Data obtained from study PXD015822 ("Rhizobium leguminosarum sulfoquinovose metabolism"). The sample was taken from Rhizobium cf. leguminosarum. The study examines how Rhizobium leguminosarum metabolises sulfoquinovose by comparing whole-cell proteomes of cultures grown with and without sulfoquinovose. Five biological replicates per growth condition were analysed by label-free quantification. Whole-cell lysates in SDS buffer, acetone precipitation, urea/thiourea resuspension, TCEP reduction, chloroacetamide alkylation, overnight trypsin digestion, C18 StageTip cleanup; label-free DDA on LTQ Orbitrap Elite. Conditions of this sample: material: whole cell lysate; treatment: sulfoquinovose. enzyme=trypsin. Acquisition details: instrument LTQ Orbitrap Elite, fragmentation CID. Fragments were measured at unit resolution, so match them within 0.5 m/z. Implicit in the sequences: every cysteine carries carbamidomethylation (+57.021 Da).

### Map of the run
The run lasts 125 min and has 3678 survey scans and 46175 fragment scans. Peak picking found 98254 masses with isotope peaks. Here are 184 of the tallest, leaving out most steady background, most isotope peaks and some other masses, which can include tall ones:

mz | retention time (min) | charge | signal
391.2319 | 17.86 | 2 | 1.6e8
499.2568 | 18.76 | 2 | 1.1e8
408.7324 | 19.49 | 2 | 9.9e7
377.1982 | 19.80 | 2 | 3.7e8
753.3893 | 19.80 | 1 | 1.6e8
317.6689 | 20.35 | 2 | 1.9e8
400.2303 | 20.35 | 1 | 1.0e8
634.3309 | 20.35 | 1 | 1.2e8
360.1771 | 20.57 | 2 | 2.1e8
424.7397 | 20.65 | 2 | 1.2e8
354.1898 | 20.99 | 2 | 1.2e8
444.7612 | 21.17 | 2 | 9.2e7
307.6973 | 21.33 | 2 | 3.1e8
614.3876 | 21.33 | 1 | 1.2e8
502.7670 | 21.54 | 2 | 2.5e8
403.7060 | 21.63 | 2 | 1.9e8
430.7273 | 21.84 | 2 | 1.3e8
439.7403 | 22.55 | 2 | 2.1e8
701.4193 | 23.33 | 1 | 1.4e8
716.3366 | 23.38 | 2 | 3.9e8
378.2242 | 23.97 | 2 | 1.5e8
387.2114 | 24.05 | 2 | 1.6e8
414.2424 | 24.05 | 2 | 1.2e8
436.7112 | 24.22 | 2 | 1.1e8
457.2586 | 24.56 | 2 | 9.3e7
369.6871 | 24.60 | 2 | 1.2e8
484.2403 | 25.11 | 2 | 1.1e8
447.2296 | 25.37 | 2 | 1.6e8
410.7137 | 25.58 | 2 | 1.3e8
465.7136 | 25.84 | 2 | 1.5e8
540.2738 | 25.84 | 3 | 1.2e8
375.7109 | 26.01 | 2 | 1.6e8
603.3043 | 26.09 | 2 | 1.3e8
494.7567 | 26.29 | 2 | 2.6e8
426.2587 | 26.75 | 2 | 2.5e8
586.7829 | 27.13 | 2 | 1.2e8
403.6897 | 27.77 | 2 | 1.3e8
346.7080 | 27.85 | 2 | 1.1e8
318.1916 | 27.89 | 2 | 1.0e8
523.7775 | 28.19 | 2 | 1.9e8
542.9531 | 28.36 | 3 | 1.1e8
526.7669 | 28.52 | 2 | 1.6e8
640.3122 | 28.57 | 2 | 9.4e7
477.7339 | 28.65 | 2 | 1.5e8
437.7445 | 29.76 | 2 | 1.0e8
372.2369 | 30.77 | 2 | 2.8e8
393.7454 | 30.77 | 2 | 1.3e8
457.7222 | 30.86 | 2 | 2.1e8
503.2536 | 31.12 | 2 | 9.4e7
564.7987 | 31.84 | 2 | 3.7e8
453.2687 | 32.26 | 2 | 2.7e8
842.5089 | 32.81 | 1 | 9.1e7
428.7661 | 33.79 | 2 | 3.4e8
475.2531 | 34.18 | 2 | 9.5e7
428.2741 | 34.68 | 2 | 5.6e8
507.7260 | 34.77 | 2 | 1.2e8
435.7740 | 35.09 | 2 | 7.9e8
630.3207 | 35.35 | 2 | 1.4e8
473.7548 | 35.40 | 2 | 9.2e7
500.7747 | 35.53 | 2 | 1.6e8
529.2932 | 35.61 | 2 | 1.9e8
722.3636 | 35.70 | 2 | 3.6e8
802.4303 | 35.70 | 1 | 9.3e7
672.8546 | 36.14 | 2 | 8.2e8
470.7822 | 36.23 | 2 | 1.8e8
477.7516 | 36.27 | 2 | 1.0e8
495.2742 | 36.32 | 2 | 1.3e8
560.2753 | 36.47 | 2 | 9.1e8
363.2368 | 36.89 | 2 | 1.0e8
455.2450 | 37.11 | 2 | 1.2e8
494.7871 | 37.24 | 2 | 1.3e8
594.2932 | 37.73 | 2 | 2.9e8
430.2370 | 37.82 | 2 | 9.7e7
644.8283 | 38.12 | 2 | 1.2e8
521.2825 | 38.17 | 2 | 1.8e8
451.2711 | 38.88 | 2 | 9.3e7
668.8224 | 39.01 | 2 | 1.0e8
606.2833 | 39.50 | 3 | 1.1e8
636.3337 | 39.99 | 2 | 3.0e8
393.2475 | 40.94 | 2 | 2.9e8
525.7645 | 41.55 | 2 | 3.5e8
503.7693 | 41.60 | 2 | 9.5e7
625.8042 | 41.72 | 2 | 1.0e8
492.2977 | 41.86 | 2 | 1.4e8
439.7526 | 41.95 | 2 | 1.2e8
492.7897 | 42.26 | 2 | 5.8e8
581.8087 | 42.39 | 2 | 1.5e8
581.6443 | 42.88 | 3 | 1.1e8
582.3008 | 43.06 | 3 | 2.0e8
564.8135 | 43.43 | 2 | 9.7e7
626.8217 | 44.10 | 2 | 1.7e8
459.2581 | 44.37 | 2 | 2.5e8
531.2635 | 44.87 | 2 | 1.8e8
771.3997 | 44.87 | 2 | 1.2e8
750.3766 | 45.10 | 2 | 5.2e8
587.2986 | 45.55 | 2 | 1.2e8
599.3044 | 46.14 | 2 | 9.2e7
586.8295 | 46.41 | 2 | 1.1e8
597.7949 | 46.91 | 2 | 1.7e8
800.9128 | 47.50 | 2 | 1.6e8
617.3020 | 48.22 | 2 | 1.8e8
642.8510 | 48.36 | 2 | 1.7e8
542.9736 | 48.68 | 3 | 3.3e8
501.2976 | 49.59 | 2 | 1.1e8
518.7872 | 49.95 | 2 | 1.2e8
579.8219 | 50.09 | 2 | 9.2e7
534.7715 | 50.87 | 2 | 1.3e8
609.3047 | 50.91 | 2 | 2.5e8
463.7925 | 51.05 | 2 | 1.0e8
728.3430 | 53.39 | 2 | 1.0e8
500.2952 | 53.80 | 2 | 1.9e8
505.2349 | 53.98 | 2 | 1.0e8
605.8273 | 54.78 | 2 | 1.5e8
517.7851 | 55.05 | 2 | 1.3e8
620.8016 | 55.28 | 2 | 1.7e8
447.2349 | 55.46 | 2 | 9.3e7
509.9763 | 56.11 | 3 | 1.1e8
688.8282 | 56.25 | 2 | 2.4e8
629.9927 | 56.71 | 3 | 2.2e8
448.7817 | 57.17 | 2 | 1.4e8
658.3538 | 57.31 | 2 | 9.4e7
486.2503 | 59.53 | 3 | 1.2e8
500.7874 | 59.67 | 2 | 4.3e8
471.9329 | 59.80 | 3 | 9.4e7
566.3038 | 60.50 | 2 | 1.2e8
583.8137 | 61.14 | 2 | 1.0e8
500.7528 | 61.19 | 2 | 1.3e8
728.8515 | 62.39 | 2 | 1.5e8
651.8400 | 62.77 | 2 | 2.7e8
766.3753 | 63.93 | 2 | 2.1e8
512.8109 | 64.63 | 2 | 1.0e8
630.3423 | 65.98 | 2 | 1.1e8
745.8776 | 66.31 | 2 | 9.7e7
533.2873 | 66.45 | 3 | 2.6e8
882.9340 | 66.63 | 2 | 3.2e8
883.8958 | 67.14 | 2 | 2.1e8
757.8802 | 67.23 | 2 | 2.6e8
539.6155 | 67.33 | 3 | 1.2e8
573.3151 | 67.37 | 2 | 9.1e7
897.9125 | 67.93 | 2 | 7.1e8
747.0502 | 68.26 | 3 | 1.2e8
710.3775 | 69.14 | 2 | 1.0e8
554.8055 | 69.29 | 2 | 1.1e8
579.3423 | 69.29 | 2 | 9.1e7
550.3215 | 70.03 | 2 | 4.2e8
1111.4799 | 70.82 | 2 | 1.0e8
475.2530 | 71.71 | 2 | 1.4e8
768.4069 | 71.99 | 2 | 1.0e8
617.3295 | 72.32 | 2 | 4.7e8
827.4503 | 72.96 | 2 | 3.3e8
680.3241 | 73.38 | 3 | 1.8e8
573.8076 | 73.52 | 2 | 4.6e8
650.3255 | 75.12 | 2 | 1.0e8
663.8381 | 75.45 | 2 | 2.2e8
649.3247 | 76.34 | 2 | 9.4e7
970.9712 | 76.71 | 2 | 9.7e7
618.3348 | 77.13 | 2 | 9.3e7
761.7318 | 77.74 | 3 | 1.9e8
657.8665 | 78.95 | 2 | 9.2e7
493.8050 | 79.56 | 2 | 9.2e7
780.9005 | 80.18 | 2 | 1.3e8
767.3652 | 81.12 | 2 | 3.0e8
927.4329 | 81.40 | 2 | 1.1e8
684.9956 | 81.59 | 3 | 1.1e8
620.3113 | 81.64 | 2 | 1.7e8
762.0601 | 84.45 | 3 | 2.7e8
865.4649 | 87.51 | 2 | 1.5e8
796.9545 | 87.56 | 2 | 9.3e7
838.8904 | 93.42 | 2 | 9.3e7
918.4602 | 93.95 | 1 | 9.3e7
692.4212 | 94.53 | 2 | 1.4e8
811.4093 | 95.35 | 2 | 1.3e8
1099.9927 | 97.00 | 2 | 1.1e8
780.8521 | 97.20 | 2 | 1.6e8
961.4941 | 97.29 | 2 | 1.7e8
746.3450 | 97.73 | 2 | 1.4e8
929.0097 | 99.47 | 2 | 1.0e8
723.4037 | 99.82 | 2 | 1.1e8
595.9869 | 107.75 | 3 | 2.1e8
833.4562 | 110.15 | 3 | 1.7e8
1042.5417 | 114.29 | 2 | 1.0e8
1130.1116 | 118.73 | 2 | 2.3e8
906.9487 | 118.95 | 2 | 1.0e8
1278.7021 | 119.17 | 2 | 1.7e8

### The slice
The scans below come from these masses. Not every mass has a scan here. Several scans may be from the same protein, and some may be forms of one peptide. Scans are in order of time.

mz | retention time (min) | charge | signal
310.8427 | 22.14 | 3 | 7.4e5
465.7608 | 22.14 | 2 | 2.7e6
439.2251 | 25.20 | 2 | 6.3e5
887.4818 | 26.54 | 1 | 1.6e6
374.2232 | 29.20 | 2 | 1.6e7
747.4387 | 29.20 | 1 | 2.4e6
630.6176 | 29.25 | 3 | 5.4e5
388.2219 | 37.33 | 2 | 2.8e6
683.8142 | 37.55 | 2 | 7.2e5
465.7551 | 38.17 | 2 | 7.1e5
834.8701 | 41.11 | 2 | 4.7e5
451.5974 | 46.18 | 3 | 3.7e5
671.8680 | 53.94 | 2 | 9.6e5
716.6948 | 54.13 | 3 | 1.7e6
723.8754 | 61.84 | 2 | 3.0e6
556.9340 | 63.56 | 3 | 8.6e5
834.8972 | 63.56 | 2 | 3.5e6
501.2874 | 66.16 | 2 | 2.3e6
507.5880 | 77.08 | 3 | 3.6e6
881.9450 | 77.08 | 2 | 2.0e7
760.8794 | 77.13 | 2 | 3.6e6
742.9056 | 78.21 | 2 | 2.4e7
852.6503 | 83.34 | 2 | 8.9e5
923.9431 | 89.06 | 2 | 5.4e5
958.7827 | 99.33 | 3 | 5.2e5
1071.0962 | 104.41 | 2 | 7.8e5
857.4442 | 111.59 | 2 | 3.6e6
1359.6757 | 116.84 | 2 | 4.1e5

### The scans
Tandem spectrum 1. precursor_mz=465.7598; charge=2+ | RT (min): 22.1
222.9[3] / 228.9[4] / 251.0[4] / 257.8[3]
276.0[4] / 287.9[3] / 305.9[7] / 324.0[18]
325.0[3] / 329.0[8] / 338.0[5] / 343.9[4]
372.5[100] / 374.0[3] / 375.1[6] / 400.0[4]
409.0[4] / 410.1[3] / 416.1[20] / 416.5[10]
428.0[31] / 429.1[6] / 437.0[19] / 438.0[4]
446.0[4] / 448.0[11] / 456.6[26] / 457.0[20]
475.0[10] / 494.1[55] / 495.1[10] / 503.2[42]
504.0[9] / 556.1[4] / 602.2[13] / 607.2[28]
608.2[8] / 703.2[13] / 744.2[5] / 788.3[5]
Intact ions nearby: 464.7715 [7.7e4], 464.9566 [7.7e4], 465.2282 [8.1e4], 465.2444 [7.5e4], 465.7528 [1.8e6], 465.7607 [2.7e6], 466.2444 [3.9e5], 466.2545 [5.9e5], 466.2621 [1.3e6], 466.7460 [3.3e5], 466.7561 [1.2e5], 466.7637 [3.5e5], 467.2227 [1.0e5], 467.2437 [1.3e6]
Assignments: y2 +YR (338.0), y4 +GV (494.1), y5 +I (607.2), y6 +H (744.2), y6++ (372.5), y7++ +S (416.1), b3 +VSH (324.0), y3 or b4 (437.0), precursor-H2O++ (456.6), y4 iso1 (495.1), y5 iso1 (608.2)
Best hit: VSHIGVYR, very high, 99%

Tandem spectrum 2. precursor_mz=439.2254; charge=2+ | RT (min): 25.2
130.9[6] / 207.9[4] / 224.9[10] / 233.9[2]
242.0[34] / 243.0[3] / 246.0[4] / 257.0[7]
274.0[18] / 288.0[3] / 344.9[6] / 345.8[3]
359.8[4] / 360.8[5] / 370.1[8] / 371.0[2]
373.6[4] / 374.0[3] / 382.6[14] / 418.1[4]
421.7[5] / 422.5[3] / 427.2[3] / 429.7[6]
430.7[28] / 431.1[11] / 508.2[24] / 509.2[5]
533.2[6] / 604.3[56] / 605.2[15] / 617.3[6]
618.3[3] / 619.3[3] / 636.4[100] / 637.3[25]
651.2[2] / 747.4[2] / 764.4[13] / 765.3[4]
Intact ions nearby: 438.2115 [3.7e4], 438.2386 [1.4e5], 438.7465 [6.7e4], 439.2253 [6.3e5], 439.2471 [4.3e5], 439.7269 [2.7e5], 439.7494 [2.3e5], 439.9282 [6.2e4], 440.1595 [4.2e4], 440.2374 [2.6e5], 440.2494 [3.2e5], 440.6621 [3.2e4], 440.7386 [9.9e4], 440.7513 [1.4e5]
Assignments: y2 +SK (233.9), y4 +AL (418.1), y5 +D (533.2), y6 +A (604.3), y7 +C (764.4), y7++ (382.6), b2 +LC (274.0), a2 (246.0), precursor-NH3++ (431.1), y6 iso1 (605.2), y7 iso1 (765.3)
Best hit: LCADALSK, high, 90%

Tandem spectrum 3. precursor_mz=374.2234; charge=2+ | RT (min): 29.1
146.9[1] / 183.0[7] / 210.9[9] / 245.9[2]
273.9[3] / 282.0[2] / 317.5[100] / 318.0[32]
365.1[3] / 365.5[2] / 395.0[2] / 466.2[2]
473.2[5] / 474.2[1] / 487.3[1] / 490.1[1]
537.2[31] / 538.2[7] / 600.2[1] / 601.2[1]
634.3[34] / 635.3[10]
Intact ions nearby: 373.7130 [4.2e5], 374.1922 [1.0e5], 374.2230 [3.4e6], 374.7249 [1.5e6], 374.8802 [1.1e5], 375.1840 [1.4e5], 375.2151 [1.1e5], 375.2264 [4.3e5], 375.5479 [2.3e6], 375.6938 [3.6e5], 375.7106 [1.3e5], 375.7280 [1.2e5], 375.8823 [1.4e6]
Assignments: y4 (466.2), y5 +A (537.2), y6 +P (634.3), y6++ (317.5), b2 +LP (210.9), b6 (601.2), a2 (183.0), precursor-H2O++ (365.1), y5 iso1 (538.2), y6 iso1 (635.3)
Best hit: LPAATFK, very high, 98%

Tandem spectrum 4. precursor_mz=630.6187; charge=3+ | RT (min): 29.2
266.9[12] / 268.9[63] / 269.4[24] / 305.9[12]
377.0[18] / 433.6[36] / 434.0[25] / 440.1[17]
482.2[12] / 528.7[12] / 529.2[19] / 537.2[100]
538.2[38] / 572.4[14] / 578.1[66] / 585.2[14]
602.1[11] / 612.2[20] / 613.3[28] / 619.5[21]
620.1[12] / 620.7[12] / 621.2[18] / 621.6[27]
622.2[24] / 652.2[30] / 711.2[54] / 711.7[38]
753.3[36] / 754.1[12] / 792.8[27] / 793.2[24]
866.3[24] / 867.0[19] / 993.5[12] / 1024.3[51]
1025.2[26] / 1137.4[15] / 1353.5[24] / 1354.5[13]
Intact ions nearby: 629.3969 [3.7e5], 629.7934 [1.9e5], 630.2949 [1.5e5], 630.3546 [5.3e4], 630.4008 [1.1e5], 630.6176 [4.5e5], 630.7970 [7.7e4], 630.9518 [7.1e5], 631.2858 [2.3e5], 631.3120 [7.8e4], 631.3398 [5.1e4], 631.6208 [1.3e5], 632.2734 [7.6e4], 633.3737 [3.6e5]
Assignments: none made
Best hit: no reliable match

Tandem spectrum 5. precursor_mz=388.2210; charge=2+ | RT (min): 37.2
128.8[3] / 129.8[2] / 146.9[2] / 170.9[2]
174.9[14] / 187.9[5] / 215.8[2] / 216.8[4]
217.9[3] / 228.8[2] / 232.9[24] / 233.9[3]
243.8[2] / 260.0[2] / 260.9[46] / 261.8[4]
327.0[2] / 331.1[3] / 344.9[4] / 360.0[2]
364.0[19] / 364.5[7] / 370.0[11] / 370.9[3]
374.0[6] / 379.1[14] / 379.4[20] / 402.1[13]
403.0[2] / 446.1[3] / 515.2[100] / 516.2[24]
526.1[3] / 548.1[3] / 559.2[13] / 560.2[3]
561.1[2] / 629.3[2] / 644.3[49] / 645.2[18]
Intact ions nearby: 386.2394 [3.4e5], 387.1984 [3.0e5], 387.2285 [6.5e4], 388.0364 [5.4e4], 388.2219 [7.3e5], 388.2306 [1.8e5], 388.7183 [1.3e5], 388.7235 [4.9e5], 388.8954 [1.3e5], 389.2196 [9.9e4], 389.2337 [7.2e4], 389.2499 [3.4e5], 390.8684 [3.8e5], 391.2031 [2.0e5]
Assignments: y1 +K (146.9), y3 +LA (331.1), y4 +A (402.1), y5 +L (515.2), y6 +E (644.3), b2 +ME (260.9), b3 +L (374.0), b6 +ALA (629.3), a2 (232.9), precursor-H2O++ (379.1), y4 iso1 (403.0), y5 iso1 (516.2), y6 iso1 (645.2)
Best hit: MELALAK, very high, 99%

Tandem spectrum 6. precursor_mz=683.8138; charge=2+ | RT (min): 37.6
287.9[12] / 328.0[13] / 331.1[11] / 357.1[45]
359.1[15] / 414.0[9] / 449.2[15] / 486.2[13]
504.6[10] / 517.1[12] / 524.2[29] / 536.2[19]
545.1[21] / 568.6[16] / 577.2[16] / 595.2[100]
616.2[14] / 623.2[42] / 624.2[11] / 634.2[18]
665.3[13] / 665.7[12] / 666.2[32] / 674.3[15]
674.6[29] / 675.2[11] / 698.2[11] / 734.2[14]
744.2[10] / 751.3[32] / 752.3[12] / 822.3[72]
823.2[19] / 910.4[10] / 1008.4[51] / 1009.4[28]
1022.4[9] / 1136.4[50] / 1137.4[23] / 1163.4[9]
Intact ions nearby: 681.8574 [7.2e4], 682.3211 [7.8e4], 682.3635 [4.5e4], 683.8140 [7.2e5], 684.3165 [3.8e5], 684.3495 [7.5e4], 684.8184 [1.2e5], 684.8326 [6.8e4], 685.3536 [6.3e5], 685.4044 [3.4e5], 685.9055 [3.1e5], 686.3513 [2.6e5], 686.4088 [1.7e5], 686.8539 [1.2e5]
Assignments: y5 (449.2), y6 +S (536.2), y7 +S (623.2), y8 +Q (751.3), y9 +A (822.3), y10 +W (1008.4), y10++ (504.6), y12 +GA (1136.4), y12++ (568.6), y13++ +M (634.2), b4 (359.1), b5 +W (545.1), b6 +A (616.2), b7 +Q (744.2), b12 (1163.4), y8-NH3 (734.2), a4 (331.1), a5 (517.1), precursor-H2O++ (674.6), y7 iso1 (624.2), y8 iso1 (752.3), y9 iso1 (823.2), y10 iso1 (1009.4), y12 iso1 (1137.4)
Best hit: VMGAWAQSSGGMGK, very high, 99%

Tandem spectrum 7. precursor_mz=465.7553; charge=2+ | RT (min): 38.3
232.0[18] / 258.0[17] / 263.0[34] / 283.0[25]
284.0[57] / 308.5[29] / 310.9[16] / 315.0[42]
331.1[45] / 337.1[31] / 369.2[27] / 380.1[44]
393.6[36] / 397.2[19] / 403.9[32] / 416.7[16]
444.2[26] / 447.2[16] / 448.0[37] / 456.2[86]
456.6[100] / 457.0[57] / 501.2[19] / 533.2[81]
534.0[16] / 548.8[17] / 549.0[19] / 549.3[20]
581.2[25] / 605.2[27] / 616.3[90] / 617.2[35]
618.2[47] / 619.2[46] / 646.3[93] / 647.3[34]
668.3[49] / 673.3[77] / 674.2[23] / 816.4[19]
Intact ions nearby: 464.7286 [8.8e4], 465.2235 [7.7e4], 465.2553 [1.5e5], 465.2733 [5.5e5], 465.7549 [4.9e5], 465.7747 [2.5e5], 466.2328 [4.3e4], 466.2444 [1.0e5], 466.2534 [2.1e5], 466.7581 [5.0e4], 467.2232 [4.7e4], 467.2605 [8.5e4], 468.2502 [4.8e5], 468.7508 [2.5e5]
Assignments: none made
Best hit: no confident match

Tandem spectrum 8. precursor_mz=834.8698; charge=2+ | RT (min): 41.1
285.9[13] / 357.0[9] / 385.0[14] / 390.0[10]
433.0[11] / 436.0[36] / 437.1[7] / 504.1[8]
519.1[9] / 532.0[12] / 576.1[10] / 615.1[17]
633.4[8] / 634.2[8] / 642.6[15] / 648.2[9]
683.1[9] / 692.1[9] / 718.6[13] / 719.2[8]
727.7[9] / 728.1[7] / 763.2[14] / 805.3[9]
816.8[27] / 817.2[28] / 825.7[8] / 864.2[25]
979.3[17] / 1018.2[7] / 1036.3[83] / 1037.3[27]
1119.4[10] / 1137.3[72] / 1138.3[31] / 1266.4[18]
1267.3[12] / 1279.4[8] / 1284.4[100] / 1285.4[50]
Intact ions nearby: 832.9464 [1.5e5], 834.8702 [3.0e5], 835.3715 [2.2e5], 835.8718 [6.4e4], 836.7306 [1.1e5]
Assignments: y4 (390.0), y5 +E (519.1), y6 +E (648.2), y7 +D (763.2), y8 +T (864.2), y8++ (433.0), y9 +D (979.3), y10 +G (1036.3), y11 +T (1137.3), y12 +F (1284.4), y12++ (642.6), y13++ +V (692.1), y14++ +A (727.7), b3 +VDA (285.9), b4 +V (385.0), b5 +F (532.0), b8 +TGD (805.3), b12 (1279.4), y10-H2O (1018.2), y11-H2O (1119.4), y12-H2O (1266.4), b6-H2O (615.1), a4 (357.0), a5 (504.1), precursor-H2O++ (825.7), y10 iso1 (1037.3), y11 iso1 (1138.3), y12 iso1 (1285.4)
Best hit: VDAVFTGDTDEEGTGR, very high, 99%

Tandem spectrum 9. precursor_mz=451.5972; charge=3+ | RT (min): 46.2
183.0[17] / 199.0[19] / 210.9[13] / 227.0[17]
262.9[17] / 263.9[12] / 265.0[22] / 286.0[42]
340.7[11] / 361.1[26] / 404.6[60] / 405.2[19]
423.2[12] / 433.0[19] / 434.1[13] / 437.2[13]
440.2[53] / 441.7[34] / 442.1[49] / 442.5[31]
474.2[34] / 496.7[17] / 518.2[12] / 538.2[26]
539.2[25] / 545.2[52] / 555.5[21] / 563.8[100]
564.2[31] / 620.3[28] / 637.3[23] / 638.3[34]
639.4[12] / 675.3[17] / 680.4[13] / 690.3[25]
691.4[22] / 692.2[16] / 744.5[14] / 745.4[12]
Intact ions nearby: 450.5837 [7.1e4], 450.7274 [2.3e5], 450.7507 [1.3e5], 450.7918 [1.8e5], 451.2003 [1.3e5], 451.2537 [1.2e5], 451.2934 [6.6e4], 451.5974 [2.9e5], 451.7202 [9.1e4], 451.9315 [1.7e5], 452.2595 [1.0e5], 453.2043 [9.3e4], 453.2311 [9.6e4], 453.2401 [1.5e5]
Assignments: y2 +WR (361.1), y3 +L (474.2), y4 +A (545.2), y6 +AQ (744.5), y7++ +E (437.2), y9++ +RP (563.8), y10++ +I (620.3), b2 +II (227.0), b6 (680.4), b6++ (340.7), b7++ +Q (404.6), b8++ +A (440.2), b9++ +L (496.7)
Best hit: IIRPEAQALWR, very high, 99%

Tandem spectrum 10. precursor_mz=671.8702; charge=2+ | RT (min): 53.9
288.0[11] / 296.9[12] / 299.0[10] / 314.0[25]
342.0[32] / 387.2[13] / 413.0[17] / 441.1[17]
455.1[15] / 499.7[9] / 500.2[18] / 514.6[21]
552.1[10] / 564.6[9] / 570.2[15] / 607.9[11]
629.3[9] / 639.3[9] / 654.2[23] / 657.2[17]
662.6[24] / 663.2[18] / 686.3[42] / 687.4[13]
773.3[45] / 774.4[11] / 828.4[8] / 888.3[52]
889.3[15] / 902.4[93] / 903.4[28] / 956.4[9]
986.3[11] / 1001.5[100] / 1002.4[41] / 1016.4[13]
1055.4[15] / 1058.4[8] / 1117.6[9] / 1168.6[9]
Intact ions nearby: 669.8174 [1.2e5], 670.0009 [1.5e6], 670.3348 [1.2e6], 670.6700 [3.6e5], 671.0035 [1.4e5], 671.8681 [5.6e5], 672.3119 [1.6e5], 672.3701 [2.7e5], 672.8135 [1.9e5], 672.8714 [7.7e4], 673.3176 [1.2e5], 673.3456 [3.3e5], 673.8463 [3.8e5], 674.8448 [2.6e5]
Assignments: y2 +IR (288.0), y3 +V (387.2), y4 +L (500.2), y5 +E (629.3), y6 +G (686.3), y7 +S (773.3), y8 +E (902.4), y9 +V (1001.5), y12++ +GGV (607.9), b5 (342.0), b6 +V (441.1), b7 +E (570.2), b8 +S (657.2), b11 +GEL (956.4), b12 +V (1055.4), b13 +I (1168.6), b7-H2O (552.1), b8-H2O (639.3), a5 (314.0), precursor-H2O++ (662.6), y6 iso1 (687.4), y7 iso1 (774.4), y8 iso1 (903.4), y9 iso1 (1002.4)
Best hit: GAGGVVESGELVIR, very high, 99%

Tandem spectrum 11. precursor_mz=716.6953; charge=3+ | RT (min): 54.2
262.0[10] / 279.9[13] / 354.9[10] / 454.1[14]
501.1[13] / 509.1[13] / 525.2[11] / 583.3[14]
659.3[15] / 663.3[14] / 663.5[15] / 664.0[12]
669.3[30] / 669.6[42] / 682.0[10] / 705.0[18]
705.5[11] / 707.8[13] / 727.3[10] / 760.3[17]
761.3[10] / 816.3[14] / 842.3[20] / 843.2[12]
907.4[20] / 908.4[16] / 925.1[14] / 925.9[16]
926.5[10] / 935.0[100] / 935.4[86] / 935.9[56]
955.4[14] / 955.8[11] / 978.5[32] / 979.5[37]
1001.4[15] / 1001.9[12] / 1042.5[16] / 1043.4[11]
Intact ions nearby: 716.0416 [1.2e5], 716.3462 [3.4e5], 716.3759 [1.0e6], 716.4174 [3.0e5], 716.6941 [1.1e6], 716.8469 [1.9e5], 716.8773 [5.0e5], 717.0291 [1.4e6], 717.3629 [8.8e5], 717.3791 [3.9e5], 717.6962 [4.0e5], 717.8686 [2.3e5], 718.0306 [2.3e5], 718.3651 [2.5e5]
Assignments: y6 (727.3), y7 +D (842.3), y8 +I (955.4), y9 +S (1042.5), y17++ (935.0), y18+++ +H (669.6), b3 +AAH (279.9), b19++ (1001.4), y7 iso1 (843.2), y9 iso1 (1043.4)
Best hit: AAHPDVPVFTASIDSHLNEK, high, 90%

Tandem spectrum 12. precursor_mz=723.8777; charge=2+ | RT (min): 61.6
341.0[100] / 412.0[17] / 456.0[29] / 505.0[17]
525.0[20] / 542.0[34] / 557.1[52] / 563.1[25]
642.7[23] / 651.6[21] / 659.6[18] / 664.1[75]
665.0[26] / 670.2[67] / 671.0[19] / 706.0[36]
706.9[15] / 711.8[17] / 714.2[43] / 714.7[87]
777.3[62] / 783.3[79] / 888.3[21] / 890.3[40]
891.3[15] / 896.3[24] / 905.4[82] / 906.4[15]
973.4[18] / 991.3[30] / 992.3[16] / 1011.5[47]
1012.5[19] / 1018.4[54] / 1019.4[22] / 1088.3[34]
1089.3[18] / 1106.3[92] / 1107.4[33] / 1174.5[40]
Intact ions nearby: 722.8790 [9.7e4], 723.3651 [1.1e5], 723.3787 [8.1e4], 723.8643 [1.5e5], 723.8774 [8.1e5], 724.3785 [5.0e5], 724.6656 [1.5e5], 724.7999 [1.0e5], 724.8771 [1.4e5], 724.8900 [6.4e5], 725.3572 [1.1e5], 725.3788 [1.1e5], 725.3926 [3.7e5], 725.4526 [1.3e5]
Assignments: y3 +PPK (341.0), y4 +D (456.0), y5 +T (557.1), y6 +L (670.2), y7 +I (783.3), y8 +I (896.3), y9 +D (1011.5), y10 +Y (1174.5), y11++ +Q (651.6), b6 (664.1), b7 +I (777.3), b8 +L (890.3), b9 +T (991.3), b10 +D (1106.3), y11-H2O++ (642.7), b9-H2O (973.4), precursor-H2O++ (714.7), b6 iso1 (665.0), y6 iso1 (671.0), b8 iso1 (891.3), b9 iso1 (992.3), y9 iso1 (1012.5), b10 iso1 (1107.4)
Best hit: GSQYDIILTDPPK, very high, 99%

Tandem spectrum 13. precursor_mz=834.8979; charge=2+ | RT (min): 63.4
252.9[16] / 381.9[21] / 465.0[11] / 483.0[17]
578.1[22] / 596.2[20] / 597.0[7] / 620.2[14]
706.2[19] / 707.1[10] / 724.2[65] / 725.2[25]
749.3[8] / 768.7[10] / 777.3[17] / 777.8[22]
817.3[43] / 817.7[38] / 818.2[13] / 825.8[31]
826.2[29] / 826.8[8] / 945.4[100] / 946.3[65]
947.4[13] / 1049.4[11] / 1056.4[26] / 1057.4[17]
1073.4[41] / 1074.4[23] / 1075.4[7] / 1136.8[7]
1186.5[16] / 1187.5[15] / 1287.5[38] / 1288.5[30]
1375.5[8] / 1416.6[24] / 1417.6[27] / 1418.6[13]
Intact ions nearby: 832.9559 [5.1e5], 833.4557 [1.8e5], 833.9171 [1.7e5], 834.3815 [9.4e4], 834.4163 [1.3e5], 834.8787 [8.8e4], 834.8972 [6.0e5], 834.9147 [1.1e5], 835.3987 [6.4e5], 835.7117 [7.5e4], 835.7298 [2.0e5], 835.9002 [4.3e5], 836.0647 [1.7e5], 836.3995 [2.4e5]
Assignments: y4 (620.2), y5 +E (749.3), y7 +PV (945.4), y8 +Q (1073.4), y9 +L (1186.5), y10 +T (1287.5), y11 +E (1416.6), y12++ +H (777.8), b2 +DH (252.9), b3 +E (381.9), b4 +T (483.0), b5 +L (596.2), b6 +Q (724.2), b9 +PVE (1049.4), b11 +YY (1375.5), y8-NH3 (1056.4), b4-H2O (465.0), b5-H2O (578.1), b6-H2O (706.2), precursor-H2O++ (825.8), b5 iso1 (597.0), b6 iso1 (725.2), y7 iso1 (946.3), y8-NH3 iso1 (1057.4), y8 iso1 (1074.4), y9 iso1 (1187.5), y10 iso1 (1288.5)
Best hit: DHETLQPVEYYFK, very high, 99%

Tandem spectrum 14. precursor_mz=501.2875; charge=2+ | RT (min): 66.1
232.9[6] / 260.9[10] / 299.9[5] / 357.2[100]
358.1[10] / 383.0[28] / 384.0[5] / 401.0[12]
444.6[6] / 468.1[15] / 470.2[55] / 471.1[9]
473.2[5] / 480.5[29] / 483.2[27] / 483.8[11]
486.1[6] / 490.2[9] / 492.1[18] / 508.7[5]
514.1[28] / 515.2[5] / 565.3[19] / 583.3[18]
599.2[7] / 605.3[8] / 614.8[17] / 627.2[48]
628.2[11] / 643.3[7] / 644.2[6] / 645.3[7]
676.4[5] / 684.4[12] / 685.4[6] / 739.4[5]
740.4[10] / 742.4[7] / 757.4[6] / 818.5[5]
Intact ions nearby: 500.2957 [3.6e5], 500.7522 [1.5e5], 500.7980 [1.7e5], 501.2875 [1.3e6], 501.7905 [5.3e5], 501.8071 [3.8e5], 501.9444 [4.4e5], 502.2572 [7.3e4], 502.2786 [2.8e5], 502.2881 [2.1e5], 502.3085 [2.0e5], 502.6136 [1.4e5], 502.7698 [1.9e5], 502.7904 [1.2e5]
Assignments: y3 +PLK (357.2), y4 +I (470.2), y5 +L (583.3), y6 +T (684.4), b6 (645.3), b7 +P (742.4), b3-H2O (299.9), b4-H2O (401.0), b5-H2O (514.1), b6-H2O (627.2), precursor-H2O++ (492.1), y3 iso1 (358.1), y4 iso1 (471.1), b6-H2O iso1 (628.2), y6 iso1 (685.4)
Best hit: EGMTLIPLK, very high, 99%

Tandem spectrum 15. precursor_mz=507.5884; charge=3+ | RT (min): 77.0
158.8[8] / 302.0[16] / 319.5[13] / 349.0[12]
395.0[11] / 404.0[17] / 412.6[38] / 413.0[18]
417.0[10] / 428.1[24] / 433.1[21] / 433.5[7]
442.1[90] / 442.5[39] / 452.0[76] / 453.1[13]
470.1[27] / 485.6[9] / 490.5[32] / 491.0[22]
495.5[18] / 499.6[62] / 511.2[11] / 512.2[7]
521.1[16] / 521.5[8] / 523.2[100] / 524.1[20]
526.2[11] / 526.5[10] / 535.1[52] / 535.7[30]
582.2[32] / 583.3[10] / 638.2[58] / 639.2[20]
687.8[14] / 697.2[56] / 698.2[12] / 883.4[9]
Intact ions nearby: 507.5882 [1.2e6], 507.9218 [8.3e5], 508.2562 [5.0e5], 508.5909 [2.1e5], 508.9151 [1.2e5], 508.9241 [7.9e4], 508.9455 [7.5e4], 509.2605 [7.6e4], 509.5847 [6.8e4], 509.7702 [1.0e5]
Assignments: y3 +FTK (395.0), y4 +G (452.0), y5 +A (523.2), y6 +D (638.2), y6++ (319.5), y7++ +W (412.6), b4 (511.2), b5 +A (582.2), b6 +D (697.2), b6++ (349.0), b7 +W (883.4), b7++ (442.1), b8++ +D (499.6), b9++ +A (535.1), b12++ +GFT (687.8), b7-H2O++ (433.1), b9-H2O++ (526.2), y8++ or y12+++ (470.1), Imm-W (158.8), y4 iso1 (453.1), y5 iso1 (524.1), b5 iso1 (583.3), y6 iso1 (639.2), b6 iso1 (698.2)
Best hit: IHFLADWDAGFTK, very high, 99%

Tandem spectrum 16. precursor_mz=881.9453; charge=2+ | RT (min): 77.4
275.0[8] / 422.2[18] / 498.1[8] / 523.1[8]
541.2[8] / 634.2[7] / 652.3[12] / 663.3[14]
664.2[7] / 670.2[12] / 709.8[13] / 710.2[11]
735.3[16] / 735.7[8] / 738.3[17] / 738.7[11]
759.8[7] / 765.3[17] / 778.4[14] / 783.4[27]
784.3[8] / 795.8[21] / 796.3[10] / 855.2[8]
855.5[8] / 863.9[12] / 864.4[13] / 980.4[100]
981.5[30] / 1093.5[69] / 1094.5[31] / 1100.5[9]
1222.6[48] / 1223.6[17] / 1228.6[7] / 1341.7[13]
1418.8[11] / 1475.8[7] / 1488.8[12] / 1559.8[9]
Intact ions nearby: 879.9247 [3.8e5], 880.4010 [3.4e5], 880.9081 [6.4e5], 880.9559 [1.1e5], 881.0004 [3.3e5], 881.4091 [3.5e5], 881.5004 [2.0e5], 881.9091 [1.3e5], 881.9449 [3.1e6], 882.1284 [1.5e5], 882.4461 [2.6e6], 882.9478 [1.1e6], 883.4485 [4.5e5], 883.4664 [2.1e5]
Assignments: y3 +AGK (275.0), y4 +F (422.2), y6 +QL (663.3), y7 +D (778.4), y9 +TT (980.4), y10 +I (1093.5), y11 +E (1222.6), y13 +PV (1418.8), y13++ (709.8), y14 +G (1475.8), y14++ (738.3), y15++ +D (795.8), b6 (541.2), b7 +E (670.2), b8 +I (783.4), b11 +TTD (1100.5), b12 +Q (1228.6), b13 +L (1341.7), b14 +F (1488.8), b15 +A (1559.8), b6-H2O (523.1), b7-H2O (652.3), b8-H2O (765.3), y6 iso1 (664.2), b8 iso1 (784.3), y9 iso1 (981.5), y10 iso1 (1094.5), y11 iso1 (1223.6)
Best hit: TADGPVEITTDQLFAGK, very high, 99%

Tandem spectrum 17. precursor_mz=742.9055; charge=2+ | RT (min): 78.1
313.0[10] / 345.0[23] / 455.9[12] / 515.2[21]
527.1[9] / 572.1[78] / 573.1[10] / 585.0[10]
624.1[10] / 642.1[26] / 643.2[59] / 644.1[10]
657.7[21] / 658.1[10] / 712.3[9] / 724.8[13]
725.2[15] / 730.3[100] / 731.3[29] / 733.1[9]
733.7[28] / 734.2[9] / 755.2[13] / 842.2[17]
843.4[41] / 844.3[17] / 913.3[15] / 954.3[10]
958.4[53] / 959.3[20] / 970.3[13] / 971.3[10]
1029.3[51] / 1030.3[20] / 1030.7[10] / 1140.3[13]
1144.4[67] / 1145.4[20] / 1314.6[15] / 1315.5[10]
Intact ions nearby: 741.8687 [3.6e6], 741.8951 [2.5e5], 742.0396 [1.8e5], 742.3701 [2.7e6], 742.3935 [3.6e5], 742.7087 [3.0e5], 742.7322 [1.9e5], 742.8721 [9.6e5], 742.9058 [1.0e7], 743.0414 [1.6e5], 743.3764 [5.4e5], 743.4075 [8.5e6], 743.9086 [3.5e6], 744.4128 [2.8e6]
Assignments: y3 +GLR (345.0), y5 +GL (515.2), y6 +G (572.1), y7 +A (643.2), y8 +S (730.3), y9 +L (843.4), y10 +D (958.4), y11 +A (1029.3), y12 +D (1144.4), y14 +GL (1314.6), y14++ (657.7), b5 (455.9), b6 +A (527.1), b7 +D (642.1), b8 +L (755.2), b9 +S (842.2), b10 +A (913.3), b11 +G (970.3), b13 +GL (1140.3), y8-H2O (712.3), b7-H2O (624.1), a4 (313.0), precursor-H2O++ (733.7), y6 iso1 (573.1), y7 iso1 (644.1), y8 iso1 (731.3), y9 iso1 (844.3), y10 iso1 (959.3), b11 iso1 (971.3), y11 iso1 (1030.3), y12 iso1 (1145.4), y14 iso1 (1315.5)
Best hit: AVGLDADLSAGGLGLR, very high, 99%

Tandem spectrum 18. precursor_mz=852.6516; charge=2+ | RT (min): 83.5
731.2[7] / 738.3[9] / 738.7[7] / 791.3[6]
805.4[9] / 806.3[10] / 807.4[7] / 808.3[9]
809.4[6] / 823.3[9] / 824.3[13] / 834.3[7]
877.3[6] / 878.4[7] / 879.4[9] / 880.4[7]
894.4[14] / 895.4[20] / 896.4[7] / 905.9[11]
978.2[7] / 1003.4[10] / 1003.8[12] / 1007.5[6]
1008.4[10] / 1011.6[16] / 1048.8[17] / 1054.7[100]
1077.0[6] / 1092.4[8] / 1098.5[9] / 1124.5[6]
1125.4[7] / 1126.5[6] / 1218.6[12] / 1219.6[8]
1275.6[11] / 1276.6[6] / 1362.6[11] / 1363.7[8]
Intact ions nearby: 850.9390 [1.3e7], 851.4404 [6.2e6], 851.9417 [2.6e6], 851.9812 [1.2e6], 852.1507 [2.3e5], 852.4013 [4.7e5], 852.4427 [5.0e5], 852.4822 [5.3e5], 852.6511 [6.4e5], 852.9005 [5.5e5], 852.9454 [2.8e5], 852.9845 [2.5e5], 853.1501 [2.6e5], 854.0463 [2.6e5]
Assignments: none made
Best hit: no confident match

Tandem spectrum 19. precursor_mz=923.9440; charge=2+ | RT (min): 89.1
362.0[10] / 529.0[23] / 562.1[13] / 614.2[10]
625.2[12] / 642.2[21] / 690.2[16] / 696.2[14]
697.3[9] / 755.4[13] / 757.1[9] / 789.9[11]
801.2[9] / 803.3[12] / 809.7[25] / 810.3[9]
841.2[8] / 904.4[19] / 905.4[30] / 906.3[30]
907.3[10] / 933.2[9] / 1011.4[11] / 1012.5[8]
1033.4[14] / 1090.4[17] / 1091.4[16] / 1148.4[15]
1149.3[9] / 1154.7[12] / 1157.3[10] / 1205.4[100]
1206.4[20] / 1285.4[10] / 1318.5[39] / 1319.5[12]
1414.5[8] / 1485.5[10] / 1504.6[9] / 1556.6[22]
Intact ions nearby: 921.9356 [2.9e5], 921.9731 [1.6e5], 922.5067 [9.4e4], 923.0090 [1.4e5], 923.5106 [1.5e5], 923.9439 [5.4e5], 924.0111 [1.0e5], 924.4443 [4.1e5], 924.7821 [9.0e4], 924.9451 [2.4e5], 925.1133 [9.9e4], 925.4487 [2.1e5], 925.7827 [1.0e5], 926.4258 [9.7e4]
Assignments: y4 (362.0), y6 +EA (562.1), y7 +Q (690.2), y8 +L (803.3), y9 +T (904.4), y10 +E (1033.4), y11 +D (1148.4), y12 +G (1205.4), y13 +L (1318.5), y14 +W (1504.6), y15++ +N (809.7), b4 (529.0), b5 +L (642.2), b10 (1157.3), b11 +Q (1285.4), b12 +E (1414.5), b13 +A (1485.5), b14 +A (1556.6), b5-NH3 (625.2), a5 (614.2), y11 iso1 (1149.3), y12 iso1 (1206.4), y13 iso1 (1319.5)
Best hit: DINWLGDETLQEAASGK, very high, 99%

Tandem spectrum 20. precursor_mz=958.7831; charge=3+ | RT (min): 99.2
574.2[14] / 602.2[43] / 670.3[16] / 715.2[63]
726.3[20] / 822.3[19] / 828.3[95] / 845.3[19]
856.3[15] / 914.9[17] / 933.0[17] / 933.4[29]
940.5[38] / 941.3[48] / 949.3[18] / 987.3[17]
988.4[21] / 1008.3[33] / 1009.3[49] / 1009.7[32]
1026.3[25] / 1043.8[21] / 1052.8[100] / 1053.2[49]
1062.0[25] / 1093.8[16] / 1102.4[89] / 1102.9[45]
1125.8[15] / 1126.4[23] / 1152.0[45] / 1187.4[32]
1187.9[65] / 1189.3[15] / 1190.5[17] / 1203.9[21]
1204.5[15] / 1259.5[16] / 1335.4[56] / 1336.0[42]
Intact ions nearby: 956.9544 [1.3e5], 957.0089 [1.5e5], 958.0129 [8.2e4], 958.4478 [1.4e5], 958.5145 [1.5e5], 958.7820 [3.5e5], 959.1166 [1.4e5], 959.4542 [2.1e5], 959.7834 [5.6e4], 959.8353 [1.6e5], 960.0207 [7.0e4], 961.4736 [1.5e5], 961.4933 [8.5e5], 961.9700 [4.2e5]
Assignments: y9 (822.3), y10 +W (1008.3), y16++ (845.3), y19++ +VND (1009.3), y20++ +S (1052.8), y21++ +V (1102.4), y22++ +V (1152.0), y23++ +A (1187.9), b7 (670.3), b9 +VS (856.3), b18++ (933.4), b19++ +W (1026.3), b20++ +A (1062.0), b21++ +Q (1126.4), b26++ (1335.4), b23-NH3++ or b23-H2O++ (1204.5)
Best hit: GVDDIAVVSVNDWHVMGAWAQSSGGMGK as its M+1 isotope, high, 85%; or GVDDIAVVAVNDWHVM[Oxidation]GAWAQSSGGMGK as its M+1 isotope, very low, 5%
The fragments do not clearly separate these candidates.

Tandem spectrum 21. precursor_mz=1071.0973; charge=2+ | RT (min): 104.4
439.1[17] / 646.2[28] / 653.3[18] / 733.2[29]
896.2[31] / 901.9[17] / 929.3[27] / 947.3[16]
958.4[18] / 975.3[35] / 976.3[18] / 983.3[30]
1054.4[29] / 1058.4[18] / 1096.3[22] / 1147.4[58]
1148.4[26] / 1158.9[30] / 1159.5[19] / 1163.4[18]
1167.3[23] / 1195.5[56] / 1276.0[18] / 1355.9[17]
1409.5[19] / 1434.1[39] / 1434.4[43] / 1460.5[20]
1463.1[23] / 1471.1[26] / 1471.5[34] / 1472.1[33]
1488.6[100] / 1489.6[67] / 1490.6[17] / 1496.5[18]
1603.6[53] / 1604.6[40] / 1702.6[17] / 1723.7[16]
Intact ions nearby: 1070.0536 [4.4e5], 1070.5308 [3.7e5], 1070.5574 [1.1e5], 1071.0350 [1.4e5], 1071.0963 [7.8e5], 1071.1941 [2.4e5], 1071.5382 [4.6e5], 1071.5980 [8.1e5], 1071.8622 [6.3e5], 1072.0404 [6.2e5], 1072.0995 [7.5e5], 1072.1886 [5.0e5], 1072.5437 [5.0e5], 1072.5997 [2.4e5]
Assignments: y10 (975.3), y12 +AT (1147.4), y15 +PML (1488.6), y16 +D (1603.6), y17 +V (1702.6), b4 (439.1), b6 +VD (653.3), y11-H2O (1058.4), y10-NH3 or y19++ (958.4), y12 iso1 (1148.4), y15 iso1 (1489.6), y16 iso1 (1604.6)
Best hit: LIIVVDPMLATGNSSIAAIDK, high, 90%

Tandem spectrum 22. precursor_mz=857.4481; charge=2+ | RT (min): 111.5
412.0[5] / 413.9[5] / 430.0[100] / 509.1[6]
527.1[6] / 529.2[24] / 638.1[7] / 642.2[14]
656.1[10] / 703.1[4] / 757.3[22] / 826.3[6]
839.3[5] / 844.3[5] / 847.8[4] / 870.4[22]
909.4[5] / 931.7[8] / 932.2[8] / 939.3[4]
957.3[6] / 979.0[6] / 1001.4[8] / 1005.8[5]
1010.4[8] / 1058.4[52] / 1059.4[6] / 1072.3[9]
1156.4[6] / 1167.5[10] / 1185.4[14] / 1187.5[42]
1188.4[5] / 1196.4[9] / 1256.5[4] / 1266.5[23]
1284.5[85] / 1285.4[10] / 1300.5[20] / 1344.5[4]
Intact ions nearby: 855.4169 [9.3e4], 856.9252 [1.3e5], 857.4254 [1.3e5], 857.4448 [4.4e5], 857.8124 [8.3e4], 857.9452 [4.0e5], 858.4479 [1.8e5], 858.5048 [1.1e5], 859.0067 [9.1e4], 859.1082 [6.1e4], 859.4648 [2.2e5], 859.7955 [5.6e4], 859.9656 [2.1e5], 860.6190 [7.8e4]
Assignments: y4 (430.0), y5 +V (529.2), y6 +L (642.2), y7 +D (757.3), y8 +L (870.4), y9 +M (1001.4), y10 +G (1058.4), y11 +E (1187.5), y12 +L (1300.5), b5 (413.9), b6 +L (527.1), b7 +E (656.1), b9 +GM (844.3), b10 +L (957.3), b11 +D (1072.3), b12 +L (1185.4), b13 +V (1284.5), y4-H2O (412.0), b6-H2O (509.1), b7-H2O (638.1), b9-H2O (826.3), b10-H2O (939.3), b12-H2O (1167.5), b13-H2O (1266.5), a13 (1256.5), y10 iso1 (1059.4), y11 iso1 (1188.4), b13 iso1 (1285.4)
Best hit: AGN[Deamidated]GLLEGMLDLVPSAR, high, 90%

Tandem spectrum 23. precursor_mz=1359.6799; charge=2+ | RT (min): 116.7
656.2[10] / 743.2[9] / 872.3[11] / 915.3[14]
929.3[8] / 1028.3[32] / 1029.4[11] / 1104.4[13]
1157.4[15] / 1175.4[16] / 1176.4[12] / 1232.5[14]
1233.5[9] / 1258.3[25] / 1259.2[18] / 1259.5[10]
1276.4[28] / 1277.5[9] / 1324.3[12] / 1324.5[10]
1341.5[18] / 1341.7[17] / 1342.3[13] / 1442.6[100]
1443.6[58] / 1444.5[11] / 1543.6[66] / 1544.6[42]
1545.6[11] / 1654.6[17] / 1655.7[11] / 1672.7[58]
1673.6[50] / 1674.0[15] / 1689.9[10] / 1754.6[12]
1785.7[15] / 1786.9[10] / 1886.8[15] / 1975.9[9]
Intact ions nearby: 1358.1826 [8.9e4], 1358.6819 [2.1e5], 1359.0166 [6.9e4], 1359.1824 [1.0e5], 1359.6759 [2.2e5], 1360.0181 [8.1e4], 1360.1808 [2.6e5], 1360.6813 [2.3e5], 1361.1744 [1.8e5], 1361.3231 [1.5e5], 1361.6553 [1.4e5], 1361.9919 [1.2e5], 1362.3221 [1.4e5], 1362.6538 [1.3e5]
Assignments: y6 (656.2), y7 +S (743.2), y8 +E (872.3), y10 +TM (1104.4), y11 +Q (1232.5), y13 +PL (1442.6), y14 +T (1543.6), y15 +E (1672.7), y16 +I (1785.7), y17 +T (1886.8), b10 (1175.4), b11 +T (1276.4), b17 (1975.9), y15-H2O (1654.6), b8-H2O (915.3), b9-H2O (1028.3), b10-H2O (1157.4), b11-H2O (1258.3), b9-H2O iso1 (1029.4), b10 iso1 (1176.4), y11 iso1 (1233.5), b11-H2O iso1 (1259.2), b11 iso1 (1277.5), y13 iso1 (1443.6), y14 iso1 (1544.6), y15 iso1 (1673.6), y16 iso1 (1786.9)
Best hit: DLELTMETIETPLQTMESPILEGK, high, 90%

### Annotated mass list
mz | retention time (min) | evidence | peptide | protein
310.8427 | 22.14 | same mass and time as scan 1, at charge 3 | VSHIGVYR | upp
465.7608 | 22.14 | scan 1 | VSHIGVYR | upp
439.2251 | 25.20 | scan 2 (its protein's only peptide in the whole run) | LCADALSK | Glycosyltransferase (A0ABD7PXP6) (rests on one peptide)
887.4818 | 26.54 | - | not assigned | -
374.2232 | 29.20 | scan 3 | LPAATFK | Glutathione-dependent peroxiredoxin (A0A154I8Z2)
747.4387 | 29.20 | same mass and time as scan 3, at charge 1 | LPAATFK | Glutathione-dependent peroxiredoxin (A0A154I8Z2)
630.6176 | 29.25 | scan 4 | not assigned | -
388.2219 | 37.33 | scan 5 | MELALAK | smpB
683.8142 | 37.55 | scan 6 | VMGAWAQSSGGMGK | Glutathione-dependent peroxiredoxin (A0A154I8Z2)
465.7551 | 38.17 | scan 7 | not assigned | -
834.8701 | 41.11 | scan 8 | VDAVFTGDTDEEGTGR | Class I SAM-dependent rRNA methyltransferase (A0A6P0B4K7)
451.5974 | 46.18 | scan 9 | IIRPEAQALWR | Class I SAM-dependent rRNA methyltransferase (A0A6P0B4K7)
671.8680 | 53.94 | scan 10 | GAGGVVESGELVIR | Class I SAM-dependent rRNA methyltransferase (A0A6P0B4K7)
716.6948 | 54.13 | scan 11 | AAHPDVPVFTASIDSHLNEK | upp
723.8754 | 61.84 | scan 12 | GSQYDIILTDPPK | Class I SAM-dependent rRNA methyltransferase (A0A6P0B4K7)
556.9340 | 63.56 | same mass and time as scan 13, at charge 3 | DHETLQPVEYYFK | upp
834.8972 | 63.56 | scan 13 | DHETLQPVEYYFK | upp
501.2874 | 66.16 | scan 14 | EGMTLIPLK | smpB
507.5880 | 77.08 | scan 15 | IHFLADWDAGFTK | Glutathione-dependent peroxiredoxin (A0A154I8Z2)
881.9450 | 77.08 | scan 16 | TADGPVEITTDQLFAGK | Glutathione-dependent peroxiredoxin (A0A154I8Z2)
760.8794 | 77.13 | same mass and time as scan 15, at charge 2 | IHFLADWDAGFTK | Glutathione-dependent peroxiredoxin (A0A154I8Z2)
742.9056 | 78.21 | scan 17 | AVGLDADLSAGGLGLR | Glutathione-dependent peroxiredoxin (A0A154I8Z2)
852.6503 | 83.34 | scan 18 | not assigned | -
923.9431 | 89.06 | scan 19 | DINWLGDETLQEAASGK | mnmA
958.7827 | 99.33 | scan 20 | GVDDIAVVSVNDWHVMGAWAQSSGGMGK as its M+1 isotope | -
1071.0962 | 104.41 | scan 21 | LIIVVDPMLATGNSSIAAIDK | upp
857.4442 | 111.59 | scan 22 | AGN[Deamidated]GLLEGMLDLVPSAR | upp
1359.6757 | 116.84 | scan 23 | DLELTMETIETPLQTMESPILEGK | upp

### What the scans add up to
- Scans 1, 11, 13, 21, 22 and 23: 6 peptides of Uracil phosphoribosyltransferase (upp, B5ZXI2, Rhizobium leguminosarum). These scans cover residues 47-70, 80-117, 126-146 and 172-191 of its 209 residues.
- Scans 3, 6, 15, 16 and 17: 5 peptides of Glutathione-dependent peroxiredoxin (A4A59_33260, A0A154I8Z2, Rhizobium leguminosarum). These scans cover residues 9-15, 18-34 and 82-124 of its 161 residues.
- Scans 5 and 14: 2 peptides of SsrA-binding protein (smpB, B5ZW65, Rhizobium leguminosarum). These scans cover residues 106-114 and 125-131 of its 159 residues.
- Scans 8, 9, 10 and 12: 4 peptides of Class I SAM-dependent rRNA methyltransferase (GR204_11500, A0A6P0B4K7, Rhizobium leguminosarum). These scans cover residues 99-109, 120-135, 258-270 and 328-341 of its 365 residues.